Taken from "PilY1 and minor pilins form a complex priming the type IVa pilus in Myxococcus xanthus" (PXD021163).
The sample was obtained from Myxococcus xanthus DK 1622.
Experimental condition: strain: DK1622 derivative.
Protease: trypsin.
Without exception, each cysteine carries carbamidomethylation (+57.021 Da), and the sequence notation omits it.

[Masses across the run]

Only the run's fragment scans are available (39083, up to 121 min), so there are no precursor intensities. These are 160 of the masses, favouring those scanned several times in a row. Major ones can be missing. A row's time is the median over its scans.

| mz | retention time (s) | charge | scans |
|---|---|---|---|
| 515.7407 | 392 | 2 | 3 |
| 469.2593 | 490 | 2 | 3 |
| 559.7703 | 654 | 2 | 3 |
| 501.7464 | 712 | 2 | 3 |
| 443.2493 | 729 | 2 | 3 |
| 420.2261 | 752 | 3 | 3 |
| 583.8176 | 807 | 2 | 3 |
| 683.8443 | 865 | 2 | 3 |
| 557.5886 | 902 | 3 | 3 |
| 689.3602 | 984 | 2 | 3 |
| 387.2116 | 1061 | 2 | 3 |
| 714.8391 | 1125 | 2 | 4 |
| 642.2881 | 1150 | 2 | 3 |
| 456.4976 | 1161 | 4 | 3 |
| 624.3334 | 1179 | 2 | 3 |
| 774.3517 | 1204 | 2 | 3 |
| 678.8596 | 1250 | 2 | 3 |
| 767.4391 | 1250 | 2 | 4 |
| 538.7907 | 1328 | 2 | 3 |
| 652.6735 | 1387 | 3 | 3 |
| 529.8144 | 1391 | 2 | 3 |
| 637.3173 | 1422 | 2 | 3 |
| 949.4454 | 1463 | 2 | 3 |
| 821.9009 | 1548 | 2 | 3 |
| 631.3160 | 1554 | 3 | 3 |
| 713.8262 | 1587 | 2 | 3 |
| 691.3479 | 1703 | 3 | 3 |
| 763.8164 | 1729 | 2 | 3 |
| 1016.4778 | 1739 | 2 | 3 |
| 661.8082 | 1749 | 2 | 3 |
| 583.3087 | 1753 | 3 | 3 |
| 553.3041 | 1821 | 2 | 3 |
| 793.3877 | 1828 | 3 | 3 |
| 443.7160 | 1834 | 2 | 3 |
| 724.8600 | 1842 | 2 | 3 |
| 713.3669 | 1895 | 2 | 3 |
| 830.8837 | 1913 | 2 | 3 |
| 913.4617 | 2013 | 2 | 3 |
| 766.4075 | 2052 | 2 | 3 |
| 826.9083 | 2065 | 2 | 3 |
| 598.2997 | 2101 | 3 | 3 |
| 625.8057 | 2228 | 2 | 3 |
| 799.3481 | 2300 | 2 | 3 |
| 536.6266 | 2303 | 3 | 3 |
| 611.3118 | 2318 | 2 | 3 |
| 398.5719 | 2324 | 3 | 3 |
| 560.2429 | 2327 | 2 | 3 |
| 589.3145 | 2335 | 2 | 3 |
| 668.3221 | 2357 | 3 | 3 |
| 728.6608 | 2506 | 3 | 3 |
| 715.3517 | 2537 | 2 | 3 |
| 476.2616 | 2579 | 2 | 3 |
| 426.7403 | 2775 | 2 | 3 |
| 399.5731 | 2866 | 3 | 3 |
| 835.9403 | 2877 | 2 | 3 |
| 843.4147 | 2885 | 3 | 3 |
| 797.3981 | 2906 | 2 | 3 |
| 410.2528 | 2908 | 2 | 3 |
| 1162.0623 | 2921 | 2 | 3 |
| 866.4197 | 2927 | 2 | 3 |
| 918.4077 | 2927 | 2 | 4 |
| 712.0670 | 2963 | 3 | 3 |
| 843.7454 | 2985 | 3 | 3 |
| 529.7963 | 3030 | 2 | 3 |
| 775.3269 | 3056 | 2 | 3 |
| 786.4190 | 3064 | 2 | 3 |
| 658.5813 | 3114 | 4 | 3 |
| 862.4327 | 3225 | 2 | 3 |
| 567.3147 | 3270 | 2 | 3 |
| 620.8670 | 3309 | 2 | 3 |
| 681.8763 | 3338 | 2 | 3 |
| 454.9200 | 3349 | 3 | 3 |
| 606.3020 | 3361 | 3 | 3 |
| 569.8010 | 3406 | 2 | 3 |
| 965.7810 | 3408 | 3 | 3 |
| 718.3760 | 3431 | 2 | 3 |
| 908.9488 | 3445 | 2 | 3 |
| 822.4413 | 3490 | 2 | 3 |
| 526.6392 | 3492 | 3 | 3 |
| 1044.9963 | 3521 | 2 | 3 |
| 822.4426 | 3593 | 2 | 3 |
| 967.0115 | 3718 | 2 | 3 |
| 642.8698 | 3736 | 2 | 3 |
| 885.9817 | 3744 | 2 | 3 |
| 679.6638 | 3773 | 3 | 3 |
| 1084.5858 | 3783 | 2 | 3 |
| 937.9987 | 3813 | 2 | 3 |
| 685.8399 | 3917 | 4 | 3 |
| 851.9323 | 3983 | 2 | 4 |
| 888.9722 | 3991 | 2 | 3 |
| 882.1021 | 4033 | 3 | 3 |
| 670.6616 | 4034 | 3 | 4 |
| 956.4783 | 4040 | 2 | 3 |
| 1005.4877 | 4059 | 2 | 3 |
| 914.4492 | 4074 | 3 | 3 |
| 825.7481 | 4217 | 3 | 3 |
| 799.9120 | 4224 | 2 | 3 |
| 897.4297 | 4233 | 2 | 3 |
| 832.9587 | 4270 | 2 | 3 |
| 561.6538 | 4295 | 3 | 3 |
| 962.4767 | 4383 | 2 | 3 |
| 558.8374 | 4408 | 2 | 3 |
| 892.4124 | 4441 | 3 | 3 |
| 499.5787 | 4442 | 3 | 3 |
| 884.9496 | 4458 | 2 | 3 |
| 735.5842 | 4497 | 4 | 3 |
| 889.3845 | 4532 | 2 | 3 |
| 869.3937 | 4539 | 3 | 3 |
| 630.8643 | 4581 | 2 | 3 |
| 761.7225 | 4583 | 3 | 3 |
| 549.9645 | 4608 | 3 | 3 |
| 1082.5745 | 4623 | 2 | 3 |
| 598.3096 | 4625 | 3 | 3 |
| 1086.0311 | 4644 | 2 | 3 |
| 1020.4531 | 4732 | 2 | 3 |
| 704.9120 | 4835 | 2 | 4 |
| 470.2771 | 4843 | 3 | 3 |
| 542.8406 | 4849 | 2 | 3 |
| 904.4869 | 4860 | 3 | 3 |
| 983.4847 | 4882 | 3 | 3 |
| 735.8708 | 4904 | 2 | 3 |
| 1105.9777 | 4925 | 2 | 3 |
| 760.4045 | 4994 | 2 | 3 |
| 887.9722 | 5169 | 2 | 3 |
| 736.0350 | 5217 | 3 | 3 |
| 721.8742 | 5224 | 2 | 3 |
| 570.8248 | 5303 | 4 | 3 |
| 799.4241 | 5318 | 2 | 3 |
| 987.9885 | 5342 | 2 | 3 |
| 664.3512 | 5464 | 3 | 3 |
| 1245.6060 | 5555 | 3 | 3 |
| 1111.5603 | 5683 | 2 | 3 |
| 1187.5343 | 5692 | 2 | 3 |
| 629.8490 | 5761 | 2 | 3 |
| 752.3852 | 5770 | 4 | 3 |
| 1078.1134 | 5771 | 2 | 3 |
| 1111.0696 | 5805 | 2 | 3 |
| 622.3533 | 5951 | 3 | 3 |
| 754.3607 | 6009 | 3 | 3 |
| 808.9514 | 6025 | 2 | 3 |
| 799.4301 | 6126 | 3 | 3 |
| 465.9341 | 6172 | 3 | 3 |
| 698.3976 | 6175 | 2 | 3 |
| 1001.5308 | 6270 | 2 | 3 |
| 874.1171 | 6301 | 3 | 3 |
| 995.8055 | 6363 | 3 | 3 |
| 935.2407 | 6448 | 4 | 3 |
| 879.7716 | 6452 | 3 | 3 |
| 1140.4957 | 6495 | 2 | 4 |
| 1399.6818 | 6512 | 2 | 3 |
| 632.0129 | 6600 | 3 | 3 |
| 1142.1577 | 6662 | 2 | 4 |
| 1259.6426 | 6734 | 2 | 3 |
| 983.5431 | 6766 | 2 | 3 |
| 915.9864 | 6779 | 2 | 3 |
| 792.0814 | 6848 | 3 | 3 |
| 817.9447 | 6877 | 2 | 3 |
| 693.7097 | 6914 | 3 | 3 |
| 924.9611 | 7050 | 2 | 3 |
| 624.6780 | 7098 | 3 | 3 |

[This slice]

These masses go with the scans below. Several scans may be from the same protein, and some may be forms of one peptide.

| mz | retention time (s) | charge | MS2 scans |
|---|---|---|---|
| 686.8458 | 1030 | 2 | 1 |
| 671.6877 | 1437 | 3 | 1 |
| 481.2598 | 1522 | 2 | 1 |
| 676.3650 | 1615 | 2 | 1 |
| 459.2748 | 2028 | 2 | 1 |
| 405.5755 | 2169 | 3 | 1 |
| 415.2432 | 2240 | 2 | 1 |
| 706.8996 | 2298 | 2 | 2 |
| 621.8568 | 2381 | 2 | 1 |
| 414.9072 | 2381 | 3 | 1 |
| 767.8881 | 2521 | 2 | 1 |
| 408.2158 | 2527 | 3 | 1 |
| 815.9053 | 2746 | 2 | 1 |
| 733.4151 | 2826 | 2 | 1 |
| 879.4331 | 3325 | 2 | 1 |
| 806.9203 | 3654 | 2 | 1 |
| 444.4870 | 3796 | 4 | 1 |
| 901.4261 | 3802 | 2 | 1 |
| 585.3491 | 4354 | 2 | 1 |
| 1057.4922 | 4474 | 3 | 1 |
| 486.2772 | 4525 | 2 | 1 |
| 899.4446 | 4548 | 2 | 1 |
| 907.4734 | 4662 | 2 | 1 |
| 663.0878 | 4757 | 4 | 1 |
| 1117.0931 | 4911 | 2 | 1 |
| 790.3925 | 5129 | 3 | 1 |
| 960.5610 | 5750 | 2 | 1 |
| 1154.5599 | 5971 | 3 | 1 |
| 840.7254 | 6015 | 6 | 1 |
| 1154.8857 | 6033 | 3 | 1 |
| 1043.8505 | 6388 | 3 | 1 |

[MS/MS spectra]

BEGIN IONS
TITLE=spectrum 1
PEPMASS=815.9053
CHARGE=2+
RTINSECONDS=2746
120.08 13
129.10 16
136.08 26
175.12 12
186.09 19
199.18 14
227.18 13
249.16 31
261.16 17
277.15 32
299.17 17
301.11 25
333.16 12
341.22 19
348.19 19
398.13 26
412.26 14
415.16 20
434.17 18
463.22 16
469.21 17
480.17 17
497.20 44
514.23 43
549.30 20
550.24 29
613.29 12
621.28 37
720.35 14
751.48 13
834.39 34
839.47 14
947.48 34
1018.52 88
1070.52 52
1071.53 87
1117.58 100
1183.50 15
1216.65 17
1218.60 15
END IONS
Ions assigned:
y3+: 261.16
y5+: 463.22
y7+: 621.28
y8+: 720.35
y9+: 834.39
y10+: 947.48
y11+: 1018.52
y12+: 1117.58
y13+: 1216.65
b3+: 301.11
b4+: 415.16
b5+: 514.23
b6+: 613.29
y1-H2O+: 129.10
b4-NH3+: 398.13
b5-NH3+: 497.20
int. GQ: 186.09
int. ALN: 299.17
Best match: N(deam)GQNVVALNVASSDGGK
How sure: 0.95

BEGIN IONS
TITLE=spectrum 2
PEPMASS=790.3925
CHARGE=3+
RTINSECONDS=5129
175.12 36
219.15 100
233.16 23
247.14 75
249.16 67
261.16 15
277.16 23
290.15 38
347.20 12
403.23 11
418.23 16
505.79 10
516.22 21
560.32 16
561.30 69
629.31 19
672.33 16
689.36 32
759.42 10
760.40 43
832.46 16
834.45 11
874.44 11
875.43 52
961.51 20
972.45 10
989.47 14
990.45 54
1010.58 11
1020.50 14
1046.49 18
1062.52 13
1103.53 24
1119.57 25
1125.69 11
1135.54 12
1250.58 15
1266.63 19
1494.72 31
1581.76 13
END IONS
Ions assigned: no ion series assigned
Best match: none found
A peptide near this m/z would explain some peaks: VFIGAYHSPFFLDDAQGTLNR (3+), giving y1+ 175.12, b2+ 247.14, y5+ 560.32, y8+ 874.44, y9+ 989.47, b10+ 1119.57, b11+ 1266.63

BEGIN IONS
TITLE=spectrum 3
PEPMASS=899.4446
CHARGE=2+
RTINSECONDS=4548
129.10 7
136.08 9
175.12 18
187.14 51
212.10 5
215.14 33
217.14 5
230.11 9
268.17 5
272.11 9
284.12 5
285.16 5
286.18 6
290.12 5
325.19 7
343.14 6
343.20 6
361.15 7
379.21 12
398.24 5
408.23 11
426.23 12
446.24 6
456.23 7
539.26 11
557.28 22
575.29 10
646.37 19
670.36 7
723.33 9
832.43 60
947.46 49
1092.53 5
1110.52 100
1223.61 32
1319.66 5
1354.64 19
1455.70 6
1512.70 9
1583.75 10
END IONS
Ions assigned:
y1+: 175.12
y3+: 379.21
y6+: 646.37
y8+: 832.43
y9+: 947.46
y10+: 1110.52
y11+: 1223.61
y12+: 1354.64
y13+: 1455.70
y14+: 1512.70
y15+: 1583.75
b2+: 215.14
b3+: 286.18
b4+: 343.20
b6+: 575.29
b3-H2O+: 268.17
b4-H2O+: 325.19
b5-H2O+: 426.23
b6-H2O+: 557.28
b7-H2O+: 670.36
a2+: 187.14
int. AGT-H2O: 212.10
int. AGT: 230.11
int. GTM-H2O: 272.11
int. EGP: 284.12
int. GTM: 290.12
int. AGTM: 361.15
imm. Y: 136.08
Best match: TLAGTMIYN(deam)GEGPIGFR
How sure: 0.99

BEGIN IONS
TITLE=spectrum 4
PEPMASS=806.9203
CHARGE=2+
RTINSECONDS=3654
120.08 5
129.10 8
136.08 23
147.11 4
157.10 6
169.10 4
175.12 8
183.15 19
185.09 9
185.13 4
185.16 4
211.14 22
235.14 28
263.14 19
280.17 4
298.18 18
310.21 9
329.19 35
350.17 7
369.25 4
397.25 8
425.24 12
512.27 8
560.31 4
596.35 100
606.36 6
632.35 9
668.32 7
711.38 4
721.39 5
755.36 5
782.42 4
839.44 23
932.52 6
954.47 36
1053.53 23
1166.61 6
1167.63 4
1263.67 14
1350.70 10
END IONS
Ions assigned:
y1+: 175.12
y3+: 329.19
y6+: 596.35
y7+: 711.38
y8+: 782.42
y9+: 839.44
y10+: 954.47
y11+: 1053.53
y12+: 1166.61
y13+: 1263.67
y14+: 1350.70
b2+: 263.14
b3+: 350.17
b5+: 560.31
a2+: 235.14
int. SP-CO: 157.10
int. PL-CO: 183.15
int. SP: 185.09
int. PL: 211.14
int. SPL-H2O: 280.17
int. SPL: 298.18
int. PLV: 310.21
int. VSPL: 397.25
int. PLVN(deam): 425.24
imm. Y: 136.08
Best match: YVSPLVN(deam)GADPGLPGR
How sure: 0.99

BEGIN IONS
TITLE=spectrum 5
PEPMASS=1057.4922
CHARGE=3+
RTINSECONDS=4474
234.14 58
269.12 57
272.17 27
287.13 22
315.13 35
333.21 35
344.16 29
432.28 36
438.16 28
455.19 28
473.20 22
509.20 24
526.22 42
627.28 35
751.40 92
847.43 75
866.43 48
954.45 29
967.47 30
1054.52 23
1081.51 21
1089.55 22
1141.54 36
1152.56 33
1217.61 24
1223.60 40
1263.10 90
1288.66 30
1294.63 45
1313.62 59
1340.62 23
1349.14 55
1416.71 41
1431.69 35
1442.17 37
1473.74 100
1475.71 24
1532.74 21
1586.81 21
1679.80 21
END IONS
Ions assigned: no ion series assigned
Best match: unknown
A peptide near this m/z would explain some peaks: MLGPQLGGAAQELPEYSVPR (2+), giving y2+ 272.17, y7+ 847.43, y10+ 1217.61, y11+ 1288.66, y13+ 1416.71, y14+ 1473.74, y15+ 1586.81

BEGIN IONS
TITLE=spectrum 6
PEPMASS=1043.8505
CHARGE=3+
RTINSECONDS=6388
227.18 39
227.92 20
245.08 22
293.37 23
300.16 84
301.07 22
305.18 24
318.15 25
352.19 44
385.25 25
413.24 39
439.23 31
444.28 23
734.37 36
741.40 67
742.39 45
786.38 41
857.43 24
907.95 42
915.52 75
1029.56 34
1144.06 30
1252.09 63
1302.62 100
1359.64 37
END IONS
Ions assigned:
y3+: 439.23
y6+: 734.37
y15++: 857.43
y16++: 907.95
y20++: 1144.06
y22++: 1252.09
y23++: 1302.62
b2+: 227.18
b4+: 413.24
a4+: 385.25
int. LGE: 300.16
Best match: LLGELTSEEETITACVSALQHLSAHYTR
How sure: 0.90

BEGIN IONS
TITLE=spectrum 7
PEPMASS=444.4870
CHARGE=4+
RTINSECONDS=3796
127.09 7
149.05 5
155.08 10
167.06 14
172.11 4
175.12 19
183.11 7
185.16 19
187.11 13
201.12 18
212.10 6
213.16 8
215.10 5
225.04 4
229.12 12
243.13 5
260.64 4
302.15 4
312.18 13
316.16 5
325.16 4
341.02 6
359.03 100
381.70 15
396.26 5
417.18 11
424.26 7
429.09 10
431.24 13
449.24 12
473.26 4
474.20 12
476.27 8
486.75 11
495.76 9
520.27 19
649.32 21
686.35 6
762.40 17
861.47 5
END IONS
Ions assigned:
y1+: 175.12
y2+: 312.18
y3+: 449.24
y4+: 520.27
y4++: 260.64
y5+: 649.32
y6+: 762.40
y6++: 381.70
y7+: 861.47
y7++: 431.24
y8++: 495.76
b2+: 213.16
b5+: 424.26
b7+: 686.35
y5-H2O++: 316.16
y8-H2O++: 486.75
a2+: 185.16
a5+: 396.26
int. GP-CO: 127.09
int. GP: 155.08
int. DV-CO: 187.11
int. VE-CO: 201.12
int. GPG: 212.10
int. DV: 215.10
int. VE: 229.12
int. LE: 243.13
int. PGF: 302.15
int. PGFD: 417.18
Best match: VLGPGFDVEVLEAHHR
How sure: 0.99

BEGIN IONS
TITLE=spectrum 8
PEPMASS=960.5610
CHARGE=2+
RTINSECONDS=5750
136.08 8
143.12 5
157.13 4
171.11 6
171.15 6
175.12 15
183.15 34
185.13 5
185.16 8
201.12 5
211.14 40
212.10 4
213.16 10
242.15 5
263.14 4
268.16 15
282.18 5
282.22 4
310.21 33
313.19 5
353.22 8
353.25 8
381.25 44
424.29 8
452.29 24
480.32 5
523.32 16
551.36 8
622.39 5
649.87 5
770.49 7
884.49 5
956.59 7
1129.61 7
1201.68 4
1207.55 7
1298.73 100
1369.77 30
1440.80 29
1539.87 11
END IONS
Ions assigned:
y1+: 175.12
y7+: 770.49
y9+: 956.59
y11+: 1201.68
y12+: 1298.73
y12++: 649.87
y13+: 1369.77
y14+: 1440.80
y15+: 1539.87
b2+: 171.11
b3+: 268.16
b4+: 381.25
b5+: 480.32
b6+: 551.36
b7+: 622.39
a2+: 143.12
int. PI-CO: 183.15
int. IV-CO: 185.16
int. PI: 211.14
int. PN: 212.10
int. IV: 213.16
int. VAA: 242.15
int. VPI: 310.21
int. PIVAA: 452.29
Best match: AVPIVAAPNMSVGVNLVIR
How sure: 0.99

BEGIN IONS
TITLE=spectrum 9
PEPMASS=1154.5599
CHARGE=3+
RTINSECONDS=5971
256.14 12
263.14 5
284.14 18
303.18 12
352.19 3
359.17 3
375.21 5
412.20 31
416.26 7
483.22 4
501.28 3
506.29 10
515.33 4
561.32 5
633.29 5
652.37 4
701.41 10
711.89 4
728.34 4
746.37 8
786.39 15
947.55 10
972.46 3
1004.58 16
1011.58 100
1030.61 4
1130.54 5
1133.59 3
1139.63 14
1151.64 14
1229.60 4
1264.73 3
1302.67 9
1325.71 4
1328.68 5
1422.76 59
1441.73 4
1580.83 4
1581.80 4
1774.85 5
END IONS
Ions assigned:
y3+: 303.18
y4+: 416.26
y5+: 515.33
y6+: 701.41
y10+: 1011.58
y10++: 506.29
y11+: 1139.63
y12+: 1325.71
y13+: 1422.76
y13++: 711.89
y15+: 1580.83
int. PW-CO: 256.14
int. PW: 284.14
int. PWQ: 412.20
Best match: GTLSSANNYTVENQWGGTSAPWQPGGVWVLGAR isolated at M+1
How sure: 0.55
Alternative assignments: GTLSSANNYTVEN(deam)QWGGTSAPWQPGGVWVLGAR, 0.10; GTLSSAN(deam)NYTVENQWGGTSAPWQPGGVWVLGAR, 0.10; GTLSSANN(deam)YTVENQWGGTSAPWQPGGVWVLGAR, 0.10
Either deamidation, or the instrument picked a heavier isotope.

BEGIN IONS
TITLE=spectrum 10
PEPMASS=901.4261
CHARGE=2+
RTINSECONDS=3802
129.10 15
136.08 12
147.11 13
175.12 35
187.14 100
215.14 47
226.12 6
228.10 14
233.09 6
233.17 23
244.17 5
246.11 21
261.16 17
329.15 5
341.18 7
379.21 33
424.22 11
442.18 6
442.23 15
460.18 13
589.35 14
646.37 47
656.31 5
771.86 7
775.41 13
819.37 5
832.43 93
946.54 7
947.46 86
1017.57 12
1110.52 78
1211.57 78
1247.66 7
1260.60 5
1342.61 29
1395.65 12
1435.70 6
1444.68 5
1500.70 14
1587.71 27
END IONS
Ions assigned:
y1+: 175.12
y3+: 379.21
y5+: 589.35
y6+: 646.37
y7+: 775.41
y8+: 832.43
y9+: 947.46
y10+: 1110.52
y11+: 1211.57
y12+: 1342.61
y15+: 1587.71
b2+: 215.14
b4-H2O+: 341.18
b5-H2O+: 442.23
a2+: 187.14
int. SGT-H2O: 228.10
int. TM: 233.09
int. SGT: 246.11
imm. Y: 136.08
Best match: TLSGTMTYN(deam)GEGPIGFR
How sure: 0.99

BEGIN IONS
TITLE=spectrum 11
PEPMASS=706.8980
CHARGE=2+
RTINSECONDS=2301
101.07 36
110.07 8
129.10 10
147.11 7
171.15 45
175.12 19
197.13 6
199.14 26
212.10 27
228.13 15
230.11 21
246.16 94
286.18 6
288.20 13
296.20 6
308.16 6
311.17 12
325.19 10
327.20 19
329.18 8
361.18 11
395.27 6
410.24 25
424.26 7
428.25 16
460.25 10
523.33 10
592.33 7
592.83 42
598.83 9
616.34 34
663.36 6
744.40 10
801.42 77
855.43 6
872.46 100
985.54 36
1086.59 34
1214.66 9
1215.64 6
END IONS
Ions assigned:
y1+: 175.12
y2+: 246.16
y3+: 361.18
y4+: 460.25
y6+: 616.34
y7+: 744.40
y8+: 801.42
y9+: 872.46
y10+: 985.54
y11+: 1086.59
y12+: 1214.66
b2+: 199.14
b3+: 327.20
b4+: 428.25
y9-NH3+: 855.43
y12-H2O++: 598.83
b4-H2O+: 410.24
b5-H2O+: 523.33
a2+: 171.15
int. QT-H2O: 212.10
int. VQ: 228.13
int. QT: 230.11
int. TLA: 286.18
int. VQT-H2O: 311.17
int. VQT: 329.18
imm. Q: 101.07
Best match: VVQTLAGQGVVDAR
How sure: 0.99

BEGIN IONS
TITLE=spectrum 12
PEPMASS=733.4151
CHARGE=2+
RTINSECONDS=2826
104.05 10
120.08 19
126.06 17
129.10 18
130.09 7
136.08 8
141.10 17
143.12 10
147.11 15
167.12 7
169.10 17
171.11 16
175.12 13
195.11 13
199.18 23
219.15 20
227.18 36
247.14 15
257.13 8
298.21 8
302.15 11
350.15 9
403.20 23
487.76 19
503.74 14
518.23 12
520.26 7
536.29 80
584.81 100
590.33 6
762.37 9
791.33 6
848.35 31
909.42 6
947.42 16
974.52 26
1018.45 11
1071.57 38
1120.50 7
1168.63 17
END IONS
Ions assigned:
y1+: 147.11
y10+: 974.52
y10++: 487.76
y11+: 1071.57
y11++: 536.29
y12+: 1168.63
y12++: 584.81
b2+: 227.18
b3+: 298.21
y1-H2O+: 129.10
y1-NH3+: 130.09
a2+: 199.18
int. AP-CO: 141.10
int. PP-CO: 167.12
int. AP: 169.10
int. PP: 195.11
Best match: LLAPPPGESTTAALK
How sure: 0.90

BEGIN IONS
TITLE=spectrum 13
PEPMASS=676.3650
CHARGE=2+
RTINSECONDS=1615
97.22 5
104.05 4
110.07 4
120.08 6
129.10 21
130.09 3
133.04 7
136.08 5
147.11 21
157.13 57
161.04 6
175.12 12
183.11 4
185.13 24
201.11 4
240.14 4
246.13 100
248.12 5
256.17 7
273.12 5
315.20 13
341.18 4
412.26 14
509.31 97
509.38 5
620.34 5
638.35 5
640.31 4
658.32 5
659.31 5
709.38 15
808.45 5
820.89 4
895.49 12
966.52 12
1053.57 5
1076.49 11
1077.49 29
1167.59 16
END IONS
Ions assigned:
y1+: 147.11
y3+: 315.20
y4+: 412.26
y5+: 509.31
y6+: 638.35
y7+: 709.38
y8+: 808.45
y9+: 895.49
y10+: 966.52
y11+: 1053.57
y13+: 1167.59
b2+: 185.13
y1-H2O+: 129.10
y1-NH3+: 130.09
y6-H2O+: 620.34
a2+: 157.13
int. GGSA: 273.12
Best match: ALGGSASVAEPPPAK
How sure: 0.99

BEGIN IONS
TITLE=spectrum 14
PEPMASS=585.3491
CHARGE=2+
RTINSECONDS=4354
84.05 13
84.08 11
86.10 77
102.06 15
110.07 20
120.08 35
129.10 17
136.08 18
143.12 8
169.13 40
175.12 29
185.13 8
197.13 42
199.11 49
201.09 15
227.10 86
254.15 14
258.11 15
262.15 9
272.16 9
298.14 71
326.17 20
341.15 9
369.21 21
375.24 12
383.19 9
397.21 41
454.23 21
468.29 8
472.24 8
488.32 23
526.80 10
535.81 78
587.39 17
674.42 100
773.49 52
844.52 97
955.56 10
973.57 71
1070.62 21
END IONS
Ions assigned:
y1+: 175.12
y2+: 262.15
y3+: 375.24
y4+: 488.32
y5+: 587.39
y6+: 674.42
y7+: 773.49
y8+: 844.52
y9+: 973.57
y10+: 1070.62
y10++: 535.81
b2+: 197.13
b3+: 326.17
b4+: 397.21
y9-H2O+: 955.56
y10-H2O++: 526.80
a2+: 169.13
a4+: 369.21
int. PE-CO: 199.11
int. EA: 201.09
int. PE: 227.10
int. PEA: 298.14
imm. E-H2O: 84.05
imm. L/I: 86.10
imm. E: 102.06
Best match: VPEAVSVLLSR
How sure: 0.99

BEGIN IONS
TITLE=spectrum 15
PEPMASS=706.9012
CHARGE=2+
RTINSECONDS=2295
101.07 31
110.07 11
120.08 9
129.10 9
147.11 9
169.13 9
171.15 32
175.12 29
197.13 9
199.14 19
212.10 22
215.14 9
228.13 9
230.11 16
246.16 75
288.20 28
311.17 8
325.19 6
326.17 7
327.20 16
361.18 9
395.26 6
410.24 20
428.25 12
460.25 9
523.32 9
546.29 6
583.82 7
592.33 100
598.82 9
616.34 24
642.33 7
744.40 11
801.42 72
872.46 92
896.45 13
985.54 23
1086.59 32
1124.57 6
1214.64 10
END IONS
Same precursor as scan 11 and at about the same time. Recurring here: that scan's y4+, y6+, y7+, y8+, y9+, y10+, y11+ and y12+.
Ions assigned:
y1+: 175.12
y2+: 246.16
y3+: 361.18
y4+: 460.25
y6+: 616.34
y7+: 744.40
y8+: 801.42
y9+: 872.46
y10+: 985.54
y11+: 1086.59
y12+: 1214.64
b2+: 199.14
b3+: 327.20
b4+: 428.25
y12-H2O++: 598.82
b4-H2O+: 410.24
b5-H2O+: 523.32
a2+: 171.15
int. TL-H2O: 197.13
int. QT-H2O: 212.10
int. TL: 215.14
int. VQ: 228.13
int. QT: 230.11
imm. Q: 101.07
Best match: VVQTLAGQGVVDAR
How sure: 0.90

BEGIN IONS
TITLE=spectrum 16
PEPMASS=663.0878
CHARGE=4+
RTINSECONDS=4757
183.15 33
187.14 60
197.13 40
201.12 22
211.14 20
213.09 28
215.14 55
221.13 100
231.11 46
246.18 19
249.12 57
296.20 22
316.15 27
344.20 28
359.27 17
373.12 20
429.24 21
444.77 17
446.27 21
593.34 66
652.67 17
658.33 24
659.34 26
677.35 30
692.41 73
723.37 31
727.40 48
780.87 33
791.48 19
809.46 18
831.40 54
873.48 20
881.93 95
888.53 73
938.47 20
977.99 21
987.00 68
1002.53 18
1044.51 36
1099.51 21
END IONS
Ions assigned:
y2+: 246.18
y3+: 359.27
y7+: 873.48
y8+: 1002.53
y12++: 723.37
y14++: 831.40
y15++: 881.93
y16++: 938.47
y17++: 987.00
y17+++: 658.33
y18++: 1044.51
b2+: 249.12
b6+: 677.35
y17-H2O++: 977.99
b2-H2O+: 231.11
b3-H2O+: 344.20
b6-H2O+: 659.34
a2+: 221.13
int. PL-CO: 183.15
int. TL-CO: 187.14
int. TL-H2O: 197.13
int. TV: 201.12
int. PL: 211.14
int. DP: 213.09
int. TL: 215.14
int. TVD: 316.15
int. LTVD: 429.24
Best match: FTLTVDPLTTDADEKEHTFELVK
How sure: 0.65
Alternative assignments: FTITVDPLTTDADEKEHTFELVK, 0.30
Leucine and isoleucine cannot be told apart here.
Further peaks fit a co-eluting peptide: NLKEELPDCPVVFLTGR (3+), giving y4+ 446.27, y5+ 593.34, y6+ 692.41, b6+ 727.40, y7+ 791.48, y8+ 888.53, b9+ 1099.51

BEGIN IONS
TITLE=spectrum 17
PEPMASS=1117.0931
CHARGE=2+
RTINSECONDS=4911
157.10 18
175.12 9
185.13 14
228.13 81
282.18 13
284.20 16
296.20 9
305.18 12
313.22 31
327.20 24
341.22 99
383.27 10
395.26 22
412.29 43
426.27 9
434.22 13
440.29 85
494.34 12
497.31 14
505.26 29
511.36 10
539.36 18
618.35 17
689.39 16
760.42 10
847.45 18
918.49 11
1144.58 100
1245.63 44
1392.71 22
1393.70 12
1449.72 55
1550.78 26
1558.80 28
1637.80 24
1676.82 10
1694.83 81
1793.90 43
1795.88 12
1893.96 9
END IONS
Ions assigned:
y3+: 305.18
y4+: 434.22
y5+: 505.26
y6+: 618.35
y7+: 689.39
y8+: 760.42
y9+: 847.45
y10+: 918.49
y12+: 1144.58
y13+: 1245.63
y14+: 1392.71
y15+: 1449.72
y16+: 1550.78
y17+: 1637.80
y18+: 1694.83
y19+: 1793.90
b2+: 157.10
b3+: 228.13
b4+: 341.22
b5+: 440.29
b6+: 539.36
y18-H2O+: 1676.82
a4+: 313.22
a5+: 412.29
a6+: 511.36
int. AL: 185.13
int. VAL: 284.20
int. AALA: 327.20
int. VALV: 383.27
Best match: GVALVVGSTGFTPEASAALAESAK
How sure: 0.99

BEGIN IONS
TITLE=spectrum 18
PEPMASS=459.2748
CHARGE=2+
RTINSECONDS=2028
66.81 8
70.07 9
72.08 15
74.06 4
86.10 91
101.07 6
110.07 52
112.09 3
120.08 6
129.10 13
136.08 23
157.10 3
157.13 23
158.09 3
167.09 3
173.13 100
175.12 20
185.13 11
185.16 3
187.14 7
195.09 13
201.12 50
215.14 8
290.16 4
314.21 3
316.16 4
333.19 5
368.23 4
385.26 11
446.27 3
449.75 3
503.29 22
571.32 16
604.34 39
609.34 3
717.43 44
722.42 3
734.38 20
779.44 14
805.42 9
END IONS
Ions assigned:
y1+: 175.12
y3+: 333.19
y4+: 446.27
y5+: 503.29
y6+: 604.34
y7+: 717.43
b2+: 201.12
b3+: 314.21
y1-NH3+: 158.09
y3-NH3+: 316.16
a1+: 74.06
a2+: 173.13
int. IT-CO: 187.14
int. IT: 215.14
imm. V: 72.08
imm. L/I: 86.10
imm. R-NH3: 112.09
Best match: TVITGITGR
How sure: 0.99

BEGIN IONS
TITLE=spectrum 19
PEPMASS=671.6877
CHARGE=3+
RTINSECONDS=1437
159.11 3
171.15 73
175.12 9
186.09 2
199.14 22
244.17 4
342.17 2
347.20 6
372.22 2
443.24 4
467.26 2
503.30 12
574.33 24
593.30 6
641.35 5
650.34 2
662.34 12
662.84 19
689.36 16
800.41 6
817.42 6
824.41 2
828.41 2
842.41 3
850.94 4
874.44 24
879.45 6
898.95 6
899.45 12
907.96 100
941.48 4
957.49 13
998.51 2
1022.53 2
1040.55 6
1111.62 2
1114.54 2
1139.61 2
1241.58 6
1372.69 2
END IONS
Ions assigned:
y1+: 175.12
y3+: 347.20
y5+: 503.30
y6+: 574.33
y7+: 689.36
y8+: 817.42
y9+: 874.44
y15+: 1372.69
y17++: 800.41
y18++: 850.94
y19++: 879.45
y20++: 907.96
y21++: 957.49
b2+: 199.14
b12+: 1040.55
b13+: 1139.61
y12-NH3+: 1114.54
y20-H2O++: 898.95
y20-NH3++: 899.45
b6-H2O+: 467.26
b12-H2O+: 1022.53
a2+: 171.15
a13+: 1111.62
int. GQ: 186.09
Best match: VVGGTARPGSASVGQDAGVATR
How sure: 0.99

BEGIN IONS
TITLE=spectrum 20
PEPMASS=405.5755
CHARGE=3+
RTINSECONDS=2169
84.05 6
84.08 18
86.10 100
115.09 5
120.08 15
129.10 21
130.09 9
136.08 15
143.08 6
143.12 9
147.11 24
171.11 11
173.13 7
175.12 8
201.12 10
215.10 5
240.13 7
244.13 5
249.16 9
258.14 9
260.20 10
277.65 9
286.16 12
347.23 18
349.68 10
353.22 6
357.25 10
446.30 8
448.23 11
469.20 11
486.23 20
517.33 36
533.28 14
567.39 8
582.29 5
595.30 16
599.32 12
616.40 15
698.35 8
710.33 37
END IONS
Ions assigned:
y1+: 147.11
y2+: 260.20
y3+: 347.23
y4+: 446.30
y5+: 517.33
y6+: 616.40
b2+: 244.13
b4+: 486.23
b5+: 599.32
y1-H2O+: 129.10
y1-NH3+: 130.09
b4-NH3+: 469.20
b5-NH3+: 582.29
int. VA-CO: 143.12
int. VA: 171.11
int. SI-CO: 173.13
int. SI: 201.12
int. AVS-H2O: 240.13
int. AVS: 258.14
imm. Q-NH3: 84.05
imm. K-NH3: 84.08
imm. L/I: 86.10
Best match: DKQNIVAVSIK
How sure: 0.99

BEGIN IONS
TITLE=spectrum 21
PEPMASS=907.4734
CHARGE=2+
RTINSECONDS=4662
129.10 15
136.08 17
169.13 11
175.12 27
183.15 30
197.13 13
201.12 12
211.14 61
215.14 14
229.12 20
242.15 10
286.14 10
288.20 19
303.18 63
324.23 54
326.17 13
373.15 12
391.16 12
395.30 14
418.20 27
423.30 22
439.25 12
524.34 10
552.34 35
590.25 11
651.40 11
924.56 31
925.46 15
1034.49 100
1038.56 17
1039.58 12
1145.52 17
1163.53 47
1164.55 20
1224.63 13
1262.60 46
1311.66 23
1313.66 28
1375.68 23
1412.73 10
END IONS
Ions assigned:
y1+: 175.12
y2+: 303.18
y3+: 418.20
y5+: 590.25
y9+: 1034.49
y10+: 1163.53
y11+: 1262.60
y12+: 1375.68
b2+: 229.12
b3+: 326.17
b4+: 439.25
b5+: 552.34
b6+: 651.40
y10-H2O+: 1145.52
a2+: 201.12
a5+: 524.34
int. PL-CO: 183.15
int. PL: 211.14
int. ALG: 242.15
int. LGN(deam): 286.14
int. PLL: 324.23
int. PLLV: 423.30
imm. Y: 136.08
Best match: VEPLLVEPYALGN(deam)DQR
How sure: 0.98

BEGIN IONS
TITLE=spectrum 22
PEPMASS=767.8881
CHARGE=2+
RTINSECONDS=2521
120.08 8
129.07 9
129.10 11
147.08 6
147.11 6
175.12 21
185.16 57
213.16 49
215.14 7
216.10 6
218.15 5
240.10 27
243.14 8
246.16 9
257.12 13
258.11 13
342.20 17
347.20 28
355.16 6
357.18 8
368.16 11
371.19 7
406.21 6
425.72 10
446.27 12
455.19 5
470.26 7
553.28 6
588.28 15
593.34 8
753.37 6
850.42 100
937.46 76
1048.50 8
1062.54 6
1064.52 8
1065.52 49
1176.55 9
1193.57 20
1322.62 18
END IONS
Ions assigned:
y1+: 175.12
y2+: 246.16
y3+: 347.20
y4+: 446.27
y5+: 593.34
y6+: 753.37
y7+: 850.42
y7++: 425.72
y8+: 937.46
y9+: 1065.52
y10+: 1193.57
y11+: 1322.62
b2+: 213.16
b3+: 342.20
b4+: 470.26
y9-NH3+: 1048.50
y10-NH3+: 1176.55
y10-H2O++: 588.28
a2+: 185.16
int. LE-CO: 215.14
int. QS: 216.10
int. EQ-H2O: 240.10
int. LE: 243.14
int. QQ: 257.12
int. EQ: 258.11
int. LEQ: 371.19
imm. F: 120.08
Best match: VLEQQSPCFVTAR
How sure: 0.99

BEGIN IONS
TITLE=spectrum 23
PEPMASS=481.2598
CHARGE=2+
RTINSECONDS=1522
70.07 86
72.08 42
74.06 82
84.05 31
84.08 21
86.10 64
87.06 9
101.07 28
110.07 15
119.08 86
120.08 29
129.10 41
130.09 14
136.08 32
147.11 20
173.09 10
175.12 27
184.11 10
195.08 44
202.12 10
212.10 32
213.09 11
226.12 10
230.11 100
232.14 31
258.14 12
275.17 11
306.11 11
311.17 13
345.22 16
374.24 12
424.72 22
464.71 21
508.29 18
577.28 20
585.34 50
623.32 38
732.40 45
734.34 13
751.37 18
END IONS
Ions assigned:
y1+: 147.11
y2+: 275.17
y3+: 374.24
y5+: 585.34
y6+: 732.40
b2+: 230.11
y1-H2O+: 129.10
y1-NH3+: 130.09
y2-NH3+: 258.14
b2-H2O+: 212.10
b2-NH3+: 213.09
a1+: 74.06
a2+: 202.12
int. PNV: 311.17
imm. P: 70.07
imm. V: 72.08
imm. Q-NH3: 84.05
imm. K-NH3: 84.08
imm. N: 87.06
imm. Q: 101.07
imm. F: 120.08
Best match: TQFPNVQK
How sure: 0.99
Further peaks fit a co-eluting peptide: NPQDYLGR (2+), giving y1+ 175.12, y2+ 232.14, y3+ 345.22, y4+ 508.29, y5+ 623.32, y6+ 751.37

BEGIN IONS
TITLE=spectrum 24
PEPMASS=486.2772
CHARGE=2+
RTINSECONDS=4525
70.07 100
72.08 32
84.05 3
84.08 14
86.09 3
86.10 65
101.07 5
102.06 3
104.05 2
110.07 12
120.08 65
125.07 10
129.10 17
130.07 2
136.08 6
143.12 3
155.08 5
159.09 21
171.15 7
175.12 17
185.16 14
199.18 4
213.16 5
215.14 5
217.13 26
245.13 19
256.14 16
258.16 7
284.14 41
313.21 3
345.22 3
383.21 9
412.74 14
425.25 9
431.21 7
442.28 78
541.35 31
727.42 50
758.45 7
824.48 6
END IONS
Ions assigned: no ion series assigned
Best match: none found

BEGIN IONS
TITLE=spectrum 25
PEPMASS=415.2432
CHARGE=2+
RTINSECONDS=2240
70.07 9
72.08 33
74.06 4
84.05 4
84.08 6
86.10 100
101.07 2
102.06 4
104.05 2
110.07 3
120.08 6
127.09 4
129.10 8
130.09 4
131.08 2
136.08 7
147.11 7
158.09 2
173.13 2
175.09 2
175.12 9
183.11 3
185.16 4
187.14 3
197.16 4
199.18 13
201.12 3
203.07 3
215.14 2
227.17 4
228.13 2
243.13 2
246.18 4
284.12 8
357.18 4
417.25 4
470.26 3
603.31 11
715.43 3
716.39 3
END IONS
Ions assigned:
y1+: 175.12
y3+: 417.25
y5+: 603.31
y6+: 716.39
b2+: 227.17
y1-NH3+: 158.09
a2+: 199.18
int. LE-CO: 215.14
int. LE: 243.13
imm. E-H2O: 84.05
imm. L/I: 86.10
imm. E: 102.06
Best match: LLADLER
How sure: 0.75
Alternative assignments: LIEDALR, 0.20
The evidence is split between these peptides.

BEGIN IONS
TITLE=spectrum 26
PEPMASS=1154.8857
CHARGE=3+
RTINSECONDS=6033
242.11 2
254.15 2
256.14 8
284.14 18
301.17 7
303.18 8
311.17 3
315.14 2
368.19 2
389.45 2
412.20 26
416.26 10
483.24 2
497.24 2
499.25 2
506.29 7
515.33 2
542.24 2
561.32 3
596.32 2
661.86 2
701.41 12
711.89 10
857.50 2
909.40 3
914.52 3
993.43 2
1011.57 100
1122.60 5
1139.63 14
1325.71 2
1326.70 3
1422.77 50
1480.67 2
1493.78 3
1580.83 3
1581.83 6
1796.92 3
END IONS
Ions assigned:
y3+: 303.18
y4+: 416.26
y5+: 515.33
y6+: 701.41
y8+: 857.50
y9+: 914.52
y10+: 1011.57
y10++: 506.29
y11+: 1139.63
y12+: 1325.71
y13+: 1422.77
y13++: 711.89
y15+: 1580.83
b9+: 909.40
b14+: 1480.67
y11-NH3+: 1122.60
b3-H2O+: 254.15
b6-H2O+: 499.25
int. PW-CO: 256.14
int. PW: 284.14
int. PGGV: 311.17
int. QW: 315.14
int. PWQ: 412.20
int. APWQ: 483.24
int. PGGVWV: 596.32
y12+ isotope: 1326.70
y15+ isotope: 1581.83
Best match: GTLSSAN(deam)NYTVENQWGGTSAPWQPGGVWVLGAR isolated at M+1
How sure: 0.45
Alternative assignments: GTLSSANN(deam)YTVENQWGGTSAPWQPGGVWVLGAR isolated at M+1, 0.40

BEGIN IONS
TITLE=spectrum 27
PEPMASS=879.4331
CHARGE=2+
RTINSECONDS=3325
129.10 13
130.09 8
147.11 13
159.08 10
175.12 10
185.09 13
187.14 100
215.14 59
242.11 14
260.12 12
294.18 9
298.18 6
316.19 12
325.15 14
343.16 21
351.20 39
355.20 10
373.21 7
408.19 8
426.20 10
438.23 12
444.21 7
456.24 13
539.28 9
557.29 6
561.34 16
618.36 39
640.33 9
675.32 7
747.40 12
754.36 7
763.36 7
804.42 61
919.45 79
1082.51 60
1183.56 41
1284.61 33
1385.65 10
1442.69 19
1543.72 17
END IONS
Ions assigned:
y1+: 147.11
y2+: 294.18
y3+: 351.20
y5+: 561.34
y6+: 618.36
y7+: 747.40
y8+: 804.42
y9+: 919.45
y10+: 1082.51
y11+: 1183.56
y12+: 1284.61
y13+: 1385.65
y14+: 1442.69
y15+: 1543.72
b2+: 215.14
b3+: 316.19
b4+: 373.21
y1-H2O+: 129.10
y1-NH3+: 130.09
y15-H2O++: 763.36
b3-H2O+: 298.18
b4-H2O+: 355.20
b5-H2O+: 456.24
b6-H2O+: 557.29
a2+: 187.14
int. TG: 159.08
int. TGT-H2O: 242.11
int. TGT: 260.12
Best match: TLTGTTTYN(deam)GEGPIGFK
How sure: 0.99

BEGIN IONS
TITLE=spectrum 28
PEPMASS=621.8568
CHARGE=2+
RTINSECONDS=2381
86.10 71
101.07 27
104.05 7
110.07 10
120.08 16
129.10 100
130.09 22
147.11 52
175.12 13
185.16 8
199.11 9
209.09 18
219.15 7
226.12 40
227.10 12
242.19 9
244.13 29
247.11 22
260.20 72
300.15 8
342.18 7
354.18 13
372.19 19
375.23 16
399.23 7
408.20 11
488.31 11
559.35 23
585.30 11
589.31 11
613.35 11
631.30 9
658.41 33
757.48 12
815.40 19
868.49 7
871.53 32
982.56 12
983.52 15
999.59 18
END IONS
Ions assigned:
y1+: 147.11
y2+: 260.20
y3+: 375.23
y4+: 488.31
y5+: 559.35
y6+: 658.41
y7+: 757.48
y8+: 871.53
y9+: 999.59
b2+: 244.13
b3+: 372.19
b5+: 585.30
b8+: 868.49
b9+: 983.52
y1-H2O+: 129.10
y1-NH3+: 130.09
y2-H2O+: 242.19
y9-NH3+: 982.56
b2-H2O+: 226.12
b2-NH3+: 227.10
b3-H2O+: 354.18
prec-NH3++: 613.35
int. ALD: 300.15
int. QNV: 342.18
int. VALD: 399.23
imm. L/I: 86.10
imm. Q: 101.07
Best match: DKQNVVALDIK
How sure: 0.99

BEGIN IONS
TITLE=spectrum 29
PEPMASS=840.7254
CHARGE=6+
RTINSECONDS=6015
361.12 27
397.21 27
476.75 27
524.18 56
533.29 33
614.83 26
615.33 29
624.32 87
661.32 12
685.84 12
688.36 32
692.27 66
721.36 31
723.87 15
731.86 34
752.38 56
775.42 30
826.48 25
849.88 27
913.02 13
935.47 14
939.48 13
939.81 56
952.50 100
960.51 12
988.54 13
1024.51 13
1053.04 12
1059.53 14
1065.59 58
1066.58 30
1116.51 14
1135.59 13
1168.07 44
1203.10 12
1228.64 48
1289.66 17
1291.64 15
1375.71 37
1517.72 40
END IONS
Ions assigned: no ion series assigned
Best match: unassigned

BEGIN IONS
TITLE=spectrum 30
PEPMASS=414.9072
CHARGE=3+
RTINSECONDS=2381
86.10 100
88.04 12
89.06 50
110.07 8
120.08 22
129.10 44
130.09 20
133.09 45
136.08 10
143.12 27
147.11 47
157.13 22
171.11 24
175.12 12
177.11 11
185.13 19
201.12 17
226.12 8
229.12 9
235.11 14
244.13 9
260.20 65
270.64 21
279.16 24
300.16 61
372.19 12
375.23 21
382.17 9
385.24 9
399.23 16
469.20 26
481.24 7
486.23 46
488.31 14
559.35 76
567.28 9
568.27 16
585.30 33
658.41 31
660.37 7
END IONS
The same neutral mass as scan 28, at another charge and at about the same time. Shared peaks include scan 28's b3+, b5+, y1+, y2+, y3+, y4+, y5+ and y6+.
Ions assigned:
y1+: 147.11
y2+: 260.20
y3+: 375.23
y4+: 488.31
y5+: 559.35
y6+: 658.41
b2+: 244.13
b3+: 372.19
b4+: 486.23
b5+: 585.30
y1-H2O+: 129.10
y1-NH3+: 130.09
b2-H2O+: 226.12
b4-NH3+: 469.20
b4-NH3++: 235.11
b5-H2O+: 567.28
b5-NH3+: 568.27
a1+: 88.04
int. VA-CO: 143.12
int. AL-CO: 157.13
int. VA: 171.11
int. AL: 185.13
int. LD-CO: 201.12
int. LD: 229.12
int. ALD: 300.16
imm. L/I: 86.10
Best match: DKQNVVALDIK
How sure: 0.99

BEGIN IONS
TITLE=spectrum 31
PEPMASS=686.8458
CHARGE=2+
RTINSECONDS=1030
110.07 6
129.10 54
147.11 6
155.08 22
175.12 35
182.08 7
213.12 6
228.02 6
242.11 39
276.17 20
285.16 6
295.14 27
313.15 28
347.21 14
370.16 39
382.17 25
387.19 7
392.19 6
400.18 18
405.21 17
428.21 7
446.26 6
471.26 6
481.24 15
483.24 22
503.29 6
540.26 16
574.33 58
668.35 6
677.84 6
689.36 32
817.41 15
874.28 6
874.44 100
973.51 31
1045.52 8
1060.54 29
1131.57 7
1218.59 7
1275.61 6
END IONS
Compared with scan 19, this peptide measures about 640.36 Da lighter. Shared peaks include scan 19's y1+, y3+, y5+, y6+, y7+, y8+ and y9+. Moved by the same mass: that scan's b12+ to 400.18 (b5+ here).
Ions assigned:
y1+: 175.12
y2+: 276.17
y3+: 347.21
y4+: 446.26
y5+: 503.29
y6+: 574.33
y7+: 689.36
y8+: 817.41
y9+: 874.44
y10+: 973.51
y11+: 1060.54
y12+: 1131.57
y13+: 1218.59
y14+: 1275.61
b2+: 155.08
b3+: 242.11
b4+: 313.15
b5+: 400.18
b4-H2O+: 295.14
b5-H2O+: 382.17
b6-H2O+: 481.24
a4+: 285.16
prec-H2O++: 677.84
Best match: PGSASVGQDAGVATR
How sure: 0.99

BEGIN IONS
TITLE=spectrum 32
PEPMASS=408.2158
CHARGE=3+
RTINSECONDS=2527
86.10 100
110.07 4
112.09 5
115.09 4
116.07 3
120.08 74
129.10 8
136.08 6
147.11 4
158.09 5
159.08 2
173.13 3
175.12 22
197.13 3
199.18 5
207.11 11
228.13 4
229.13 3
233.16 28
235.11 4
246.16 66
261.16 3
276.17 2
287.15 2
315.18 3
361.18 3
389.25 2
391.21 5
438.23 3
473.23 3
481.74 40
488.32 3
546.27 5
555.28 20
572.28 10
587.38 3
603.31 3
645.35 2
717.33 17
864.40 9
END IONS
Ions assigned:
y1+: 175.12
y2+: 246.16
y3+: 361.18
y5+: 572.28
y7++: 438.23
y8++: 481.74
y9++: 555.28
b2+: 261.16
y1-NH3+: 158.09
y2-NH3+: 229.13
y8-NH3++: 473.23
y9-H2O++: 546.27
a2+: 233.16
int. FS-CO: 207.11
int. FS: 235.11
int. SFR: 391.21
imm. L/I: 86.10
imm. R-NH3: 112.09
imm. F: 120.08
Best match: LFSFRPNN(deam)AR
How sure: 0.99

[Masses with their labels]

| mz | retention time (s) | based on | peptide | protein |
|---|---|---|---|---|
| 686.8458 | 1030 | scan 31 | PGSASVGQDAGVATR | dapB |
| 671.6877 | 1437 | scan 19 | VVGGTARPGSASVGQDAGVATR | dapB |
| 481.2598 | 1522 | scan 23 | TQFPNVQK | Pectinacetylesterase (Q1D145) |
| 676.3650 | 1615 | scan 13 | ALGGSASVAEPPPAK | Putative zinc-finger domain-containing protein (Q1DDR4) |
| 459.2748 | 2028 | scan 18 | TVITGITGR | dapB |
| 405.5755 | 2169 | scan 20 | DKQNIVAVSIK | mbhA |
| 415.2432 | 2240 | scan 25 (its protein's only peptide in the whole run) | LLADLER (uncertain) | Extensin-like protein (Q1DEL9), if the peptide is right (rests on one peptide) |
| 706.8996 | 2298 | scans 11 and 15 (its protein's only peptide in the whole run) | VVQTLAGQGVVDAR | Rrf2 family protein (Q1CX41) (rests on one peptide) |
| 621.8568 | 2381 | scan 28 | DKQNVVALDIK | mbhA |
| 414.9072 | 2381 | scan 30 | DKQNVVALDIK | mbhA |
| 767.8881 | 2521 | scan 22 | VLEQQSPCFVTAR | Uncharacterized protein (Q1DG92) |
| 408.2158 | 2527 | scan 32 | LFSFRPNN(deam)AR | sdhC |
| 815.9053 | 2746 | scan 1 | N(deam)GQNVVALNVASSDGGK | mbhA |
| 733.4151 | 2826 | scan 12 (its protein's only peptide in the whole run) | LLAPPPGESTTAALK | Membrane protein (Q1D079) (rests on one peptide) |
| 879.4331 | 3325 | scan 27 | TLTGTTTYN(deam)GEGPIGFK | mbhA |
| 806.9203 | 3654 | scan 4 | YVSPLVN(deam)GADPGLPGR | Pectinacetylesterase (Q1D145) |
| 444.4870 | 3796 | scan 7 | VLGPGFDVEVLEAHHR | dapB |
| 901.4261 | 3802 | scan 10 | TLSGTMTYN(deam)GEGPIGFR | mbhA |
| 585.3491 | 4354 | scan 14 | VPEAVSVLLSR | Conserved domain protein (Q1D783) |
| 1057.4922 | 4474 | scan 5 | not assigned | - |
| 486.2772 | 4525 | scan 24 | not assigned | - |
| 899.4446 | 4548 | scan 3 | TLAGTMIYN(deam)GEGPIGFR | mbhA |
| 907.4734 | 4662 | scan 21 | VEPLLVEPYALGN(deam)DQR | Conserved domain protein (Q1D783) |
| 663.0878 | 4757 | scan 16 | FTLTVDPLTTDADEKEHTFELVK (I or L uncertain) | Conserved domain protein (Q1D783) |
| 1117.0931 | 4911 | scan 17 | GVALVVGSTGFTPEASAALAESAK | dapB |
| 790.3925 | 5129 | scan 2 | not assigned | - |
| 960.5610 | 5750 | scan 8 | AVPIVAAPNMSVGVNLVIR | dapB |
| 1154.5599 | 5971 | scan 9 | GTLSSANNYTVENQWGGTSAPWQPGGVWVLGAR isolated at M+1 (uncertain) | mbhA |
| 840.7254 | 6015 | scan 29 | not assigned | - |
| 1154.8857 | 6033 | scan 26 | GTLSSAN(deam)NYTVENQWGGTSAPWQPGGVWVLGAR isolated at M+1 (uncertain) | mbhA |
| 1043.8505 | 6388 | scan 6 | LLGELTSEEETITACVSALQHLSAHYTR | Conserved domain protein (Q1D783) |

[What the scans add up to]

- Scans 1, 3, 9, 10, 20, 26, 27, 28 and 30: 7 peptides of Myxobacterial hemagglutinin (mbhA, P07386). These scans cover residues 29-39, 63-106, 113-129, 180-196 and 230-263 of its 267 residues.
- Scans 4 and 23: 2 peptides of Pectinacetylesterase (MXAN_5485, Q1D145). These scans cover residues 112-127 and 187-194 of its 436 residues.
- Scans 6, 14, 16 and 21: 4 peptides of Conserved domain protein (MXAN_3291, Q1D783). These scans cover residues 45-78, 106-133 and 223-238 of its 243 residues.
- Scans 7, 8, 17, 18, 19 and 31: 6 peptides of 4-hydroxy-tetrahydrodipicolinate reductase (dapB, Q1CZV9). These scans cover residues 4-12, 29-50, 94-136 and 144-159 of its 271 residues.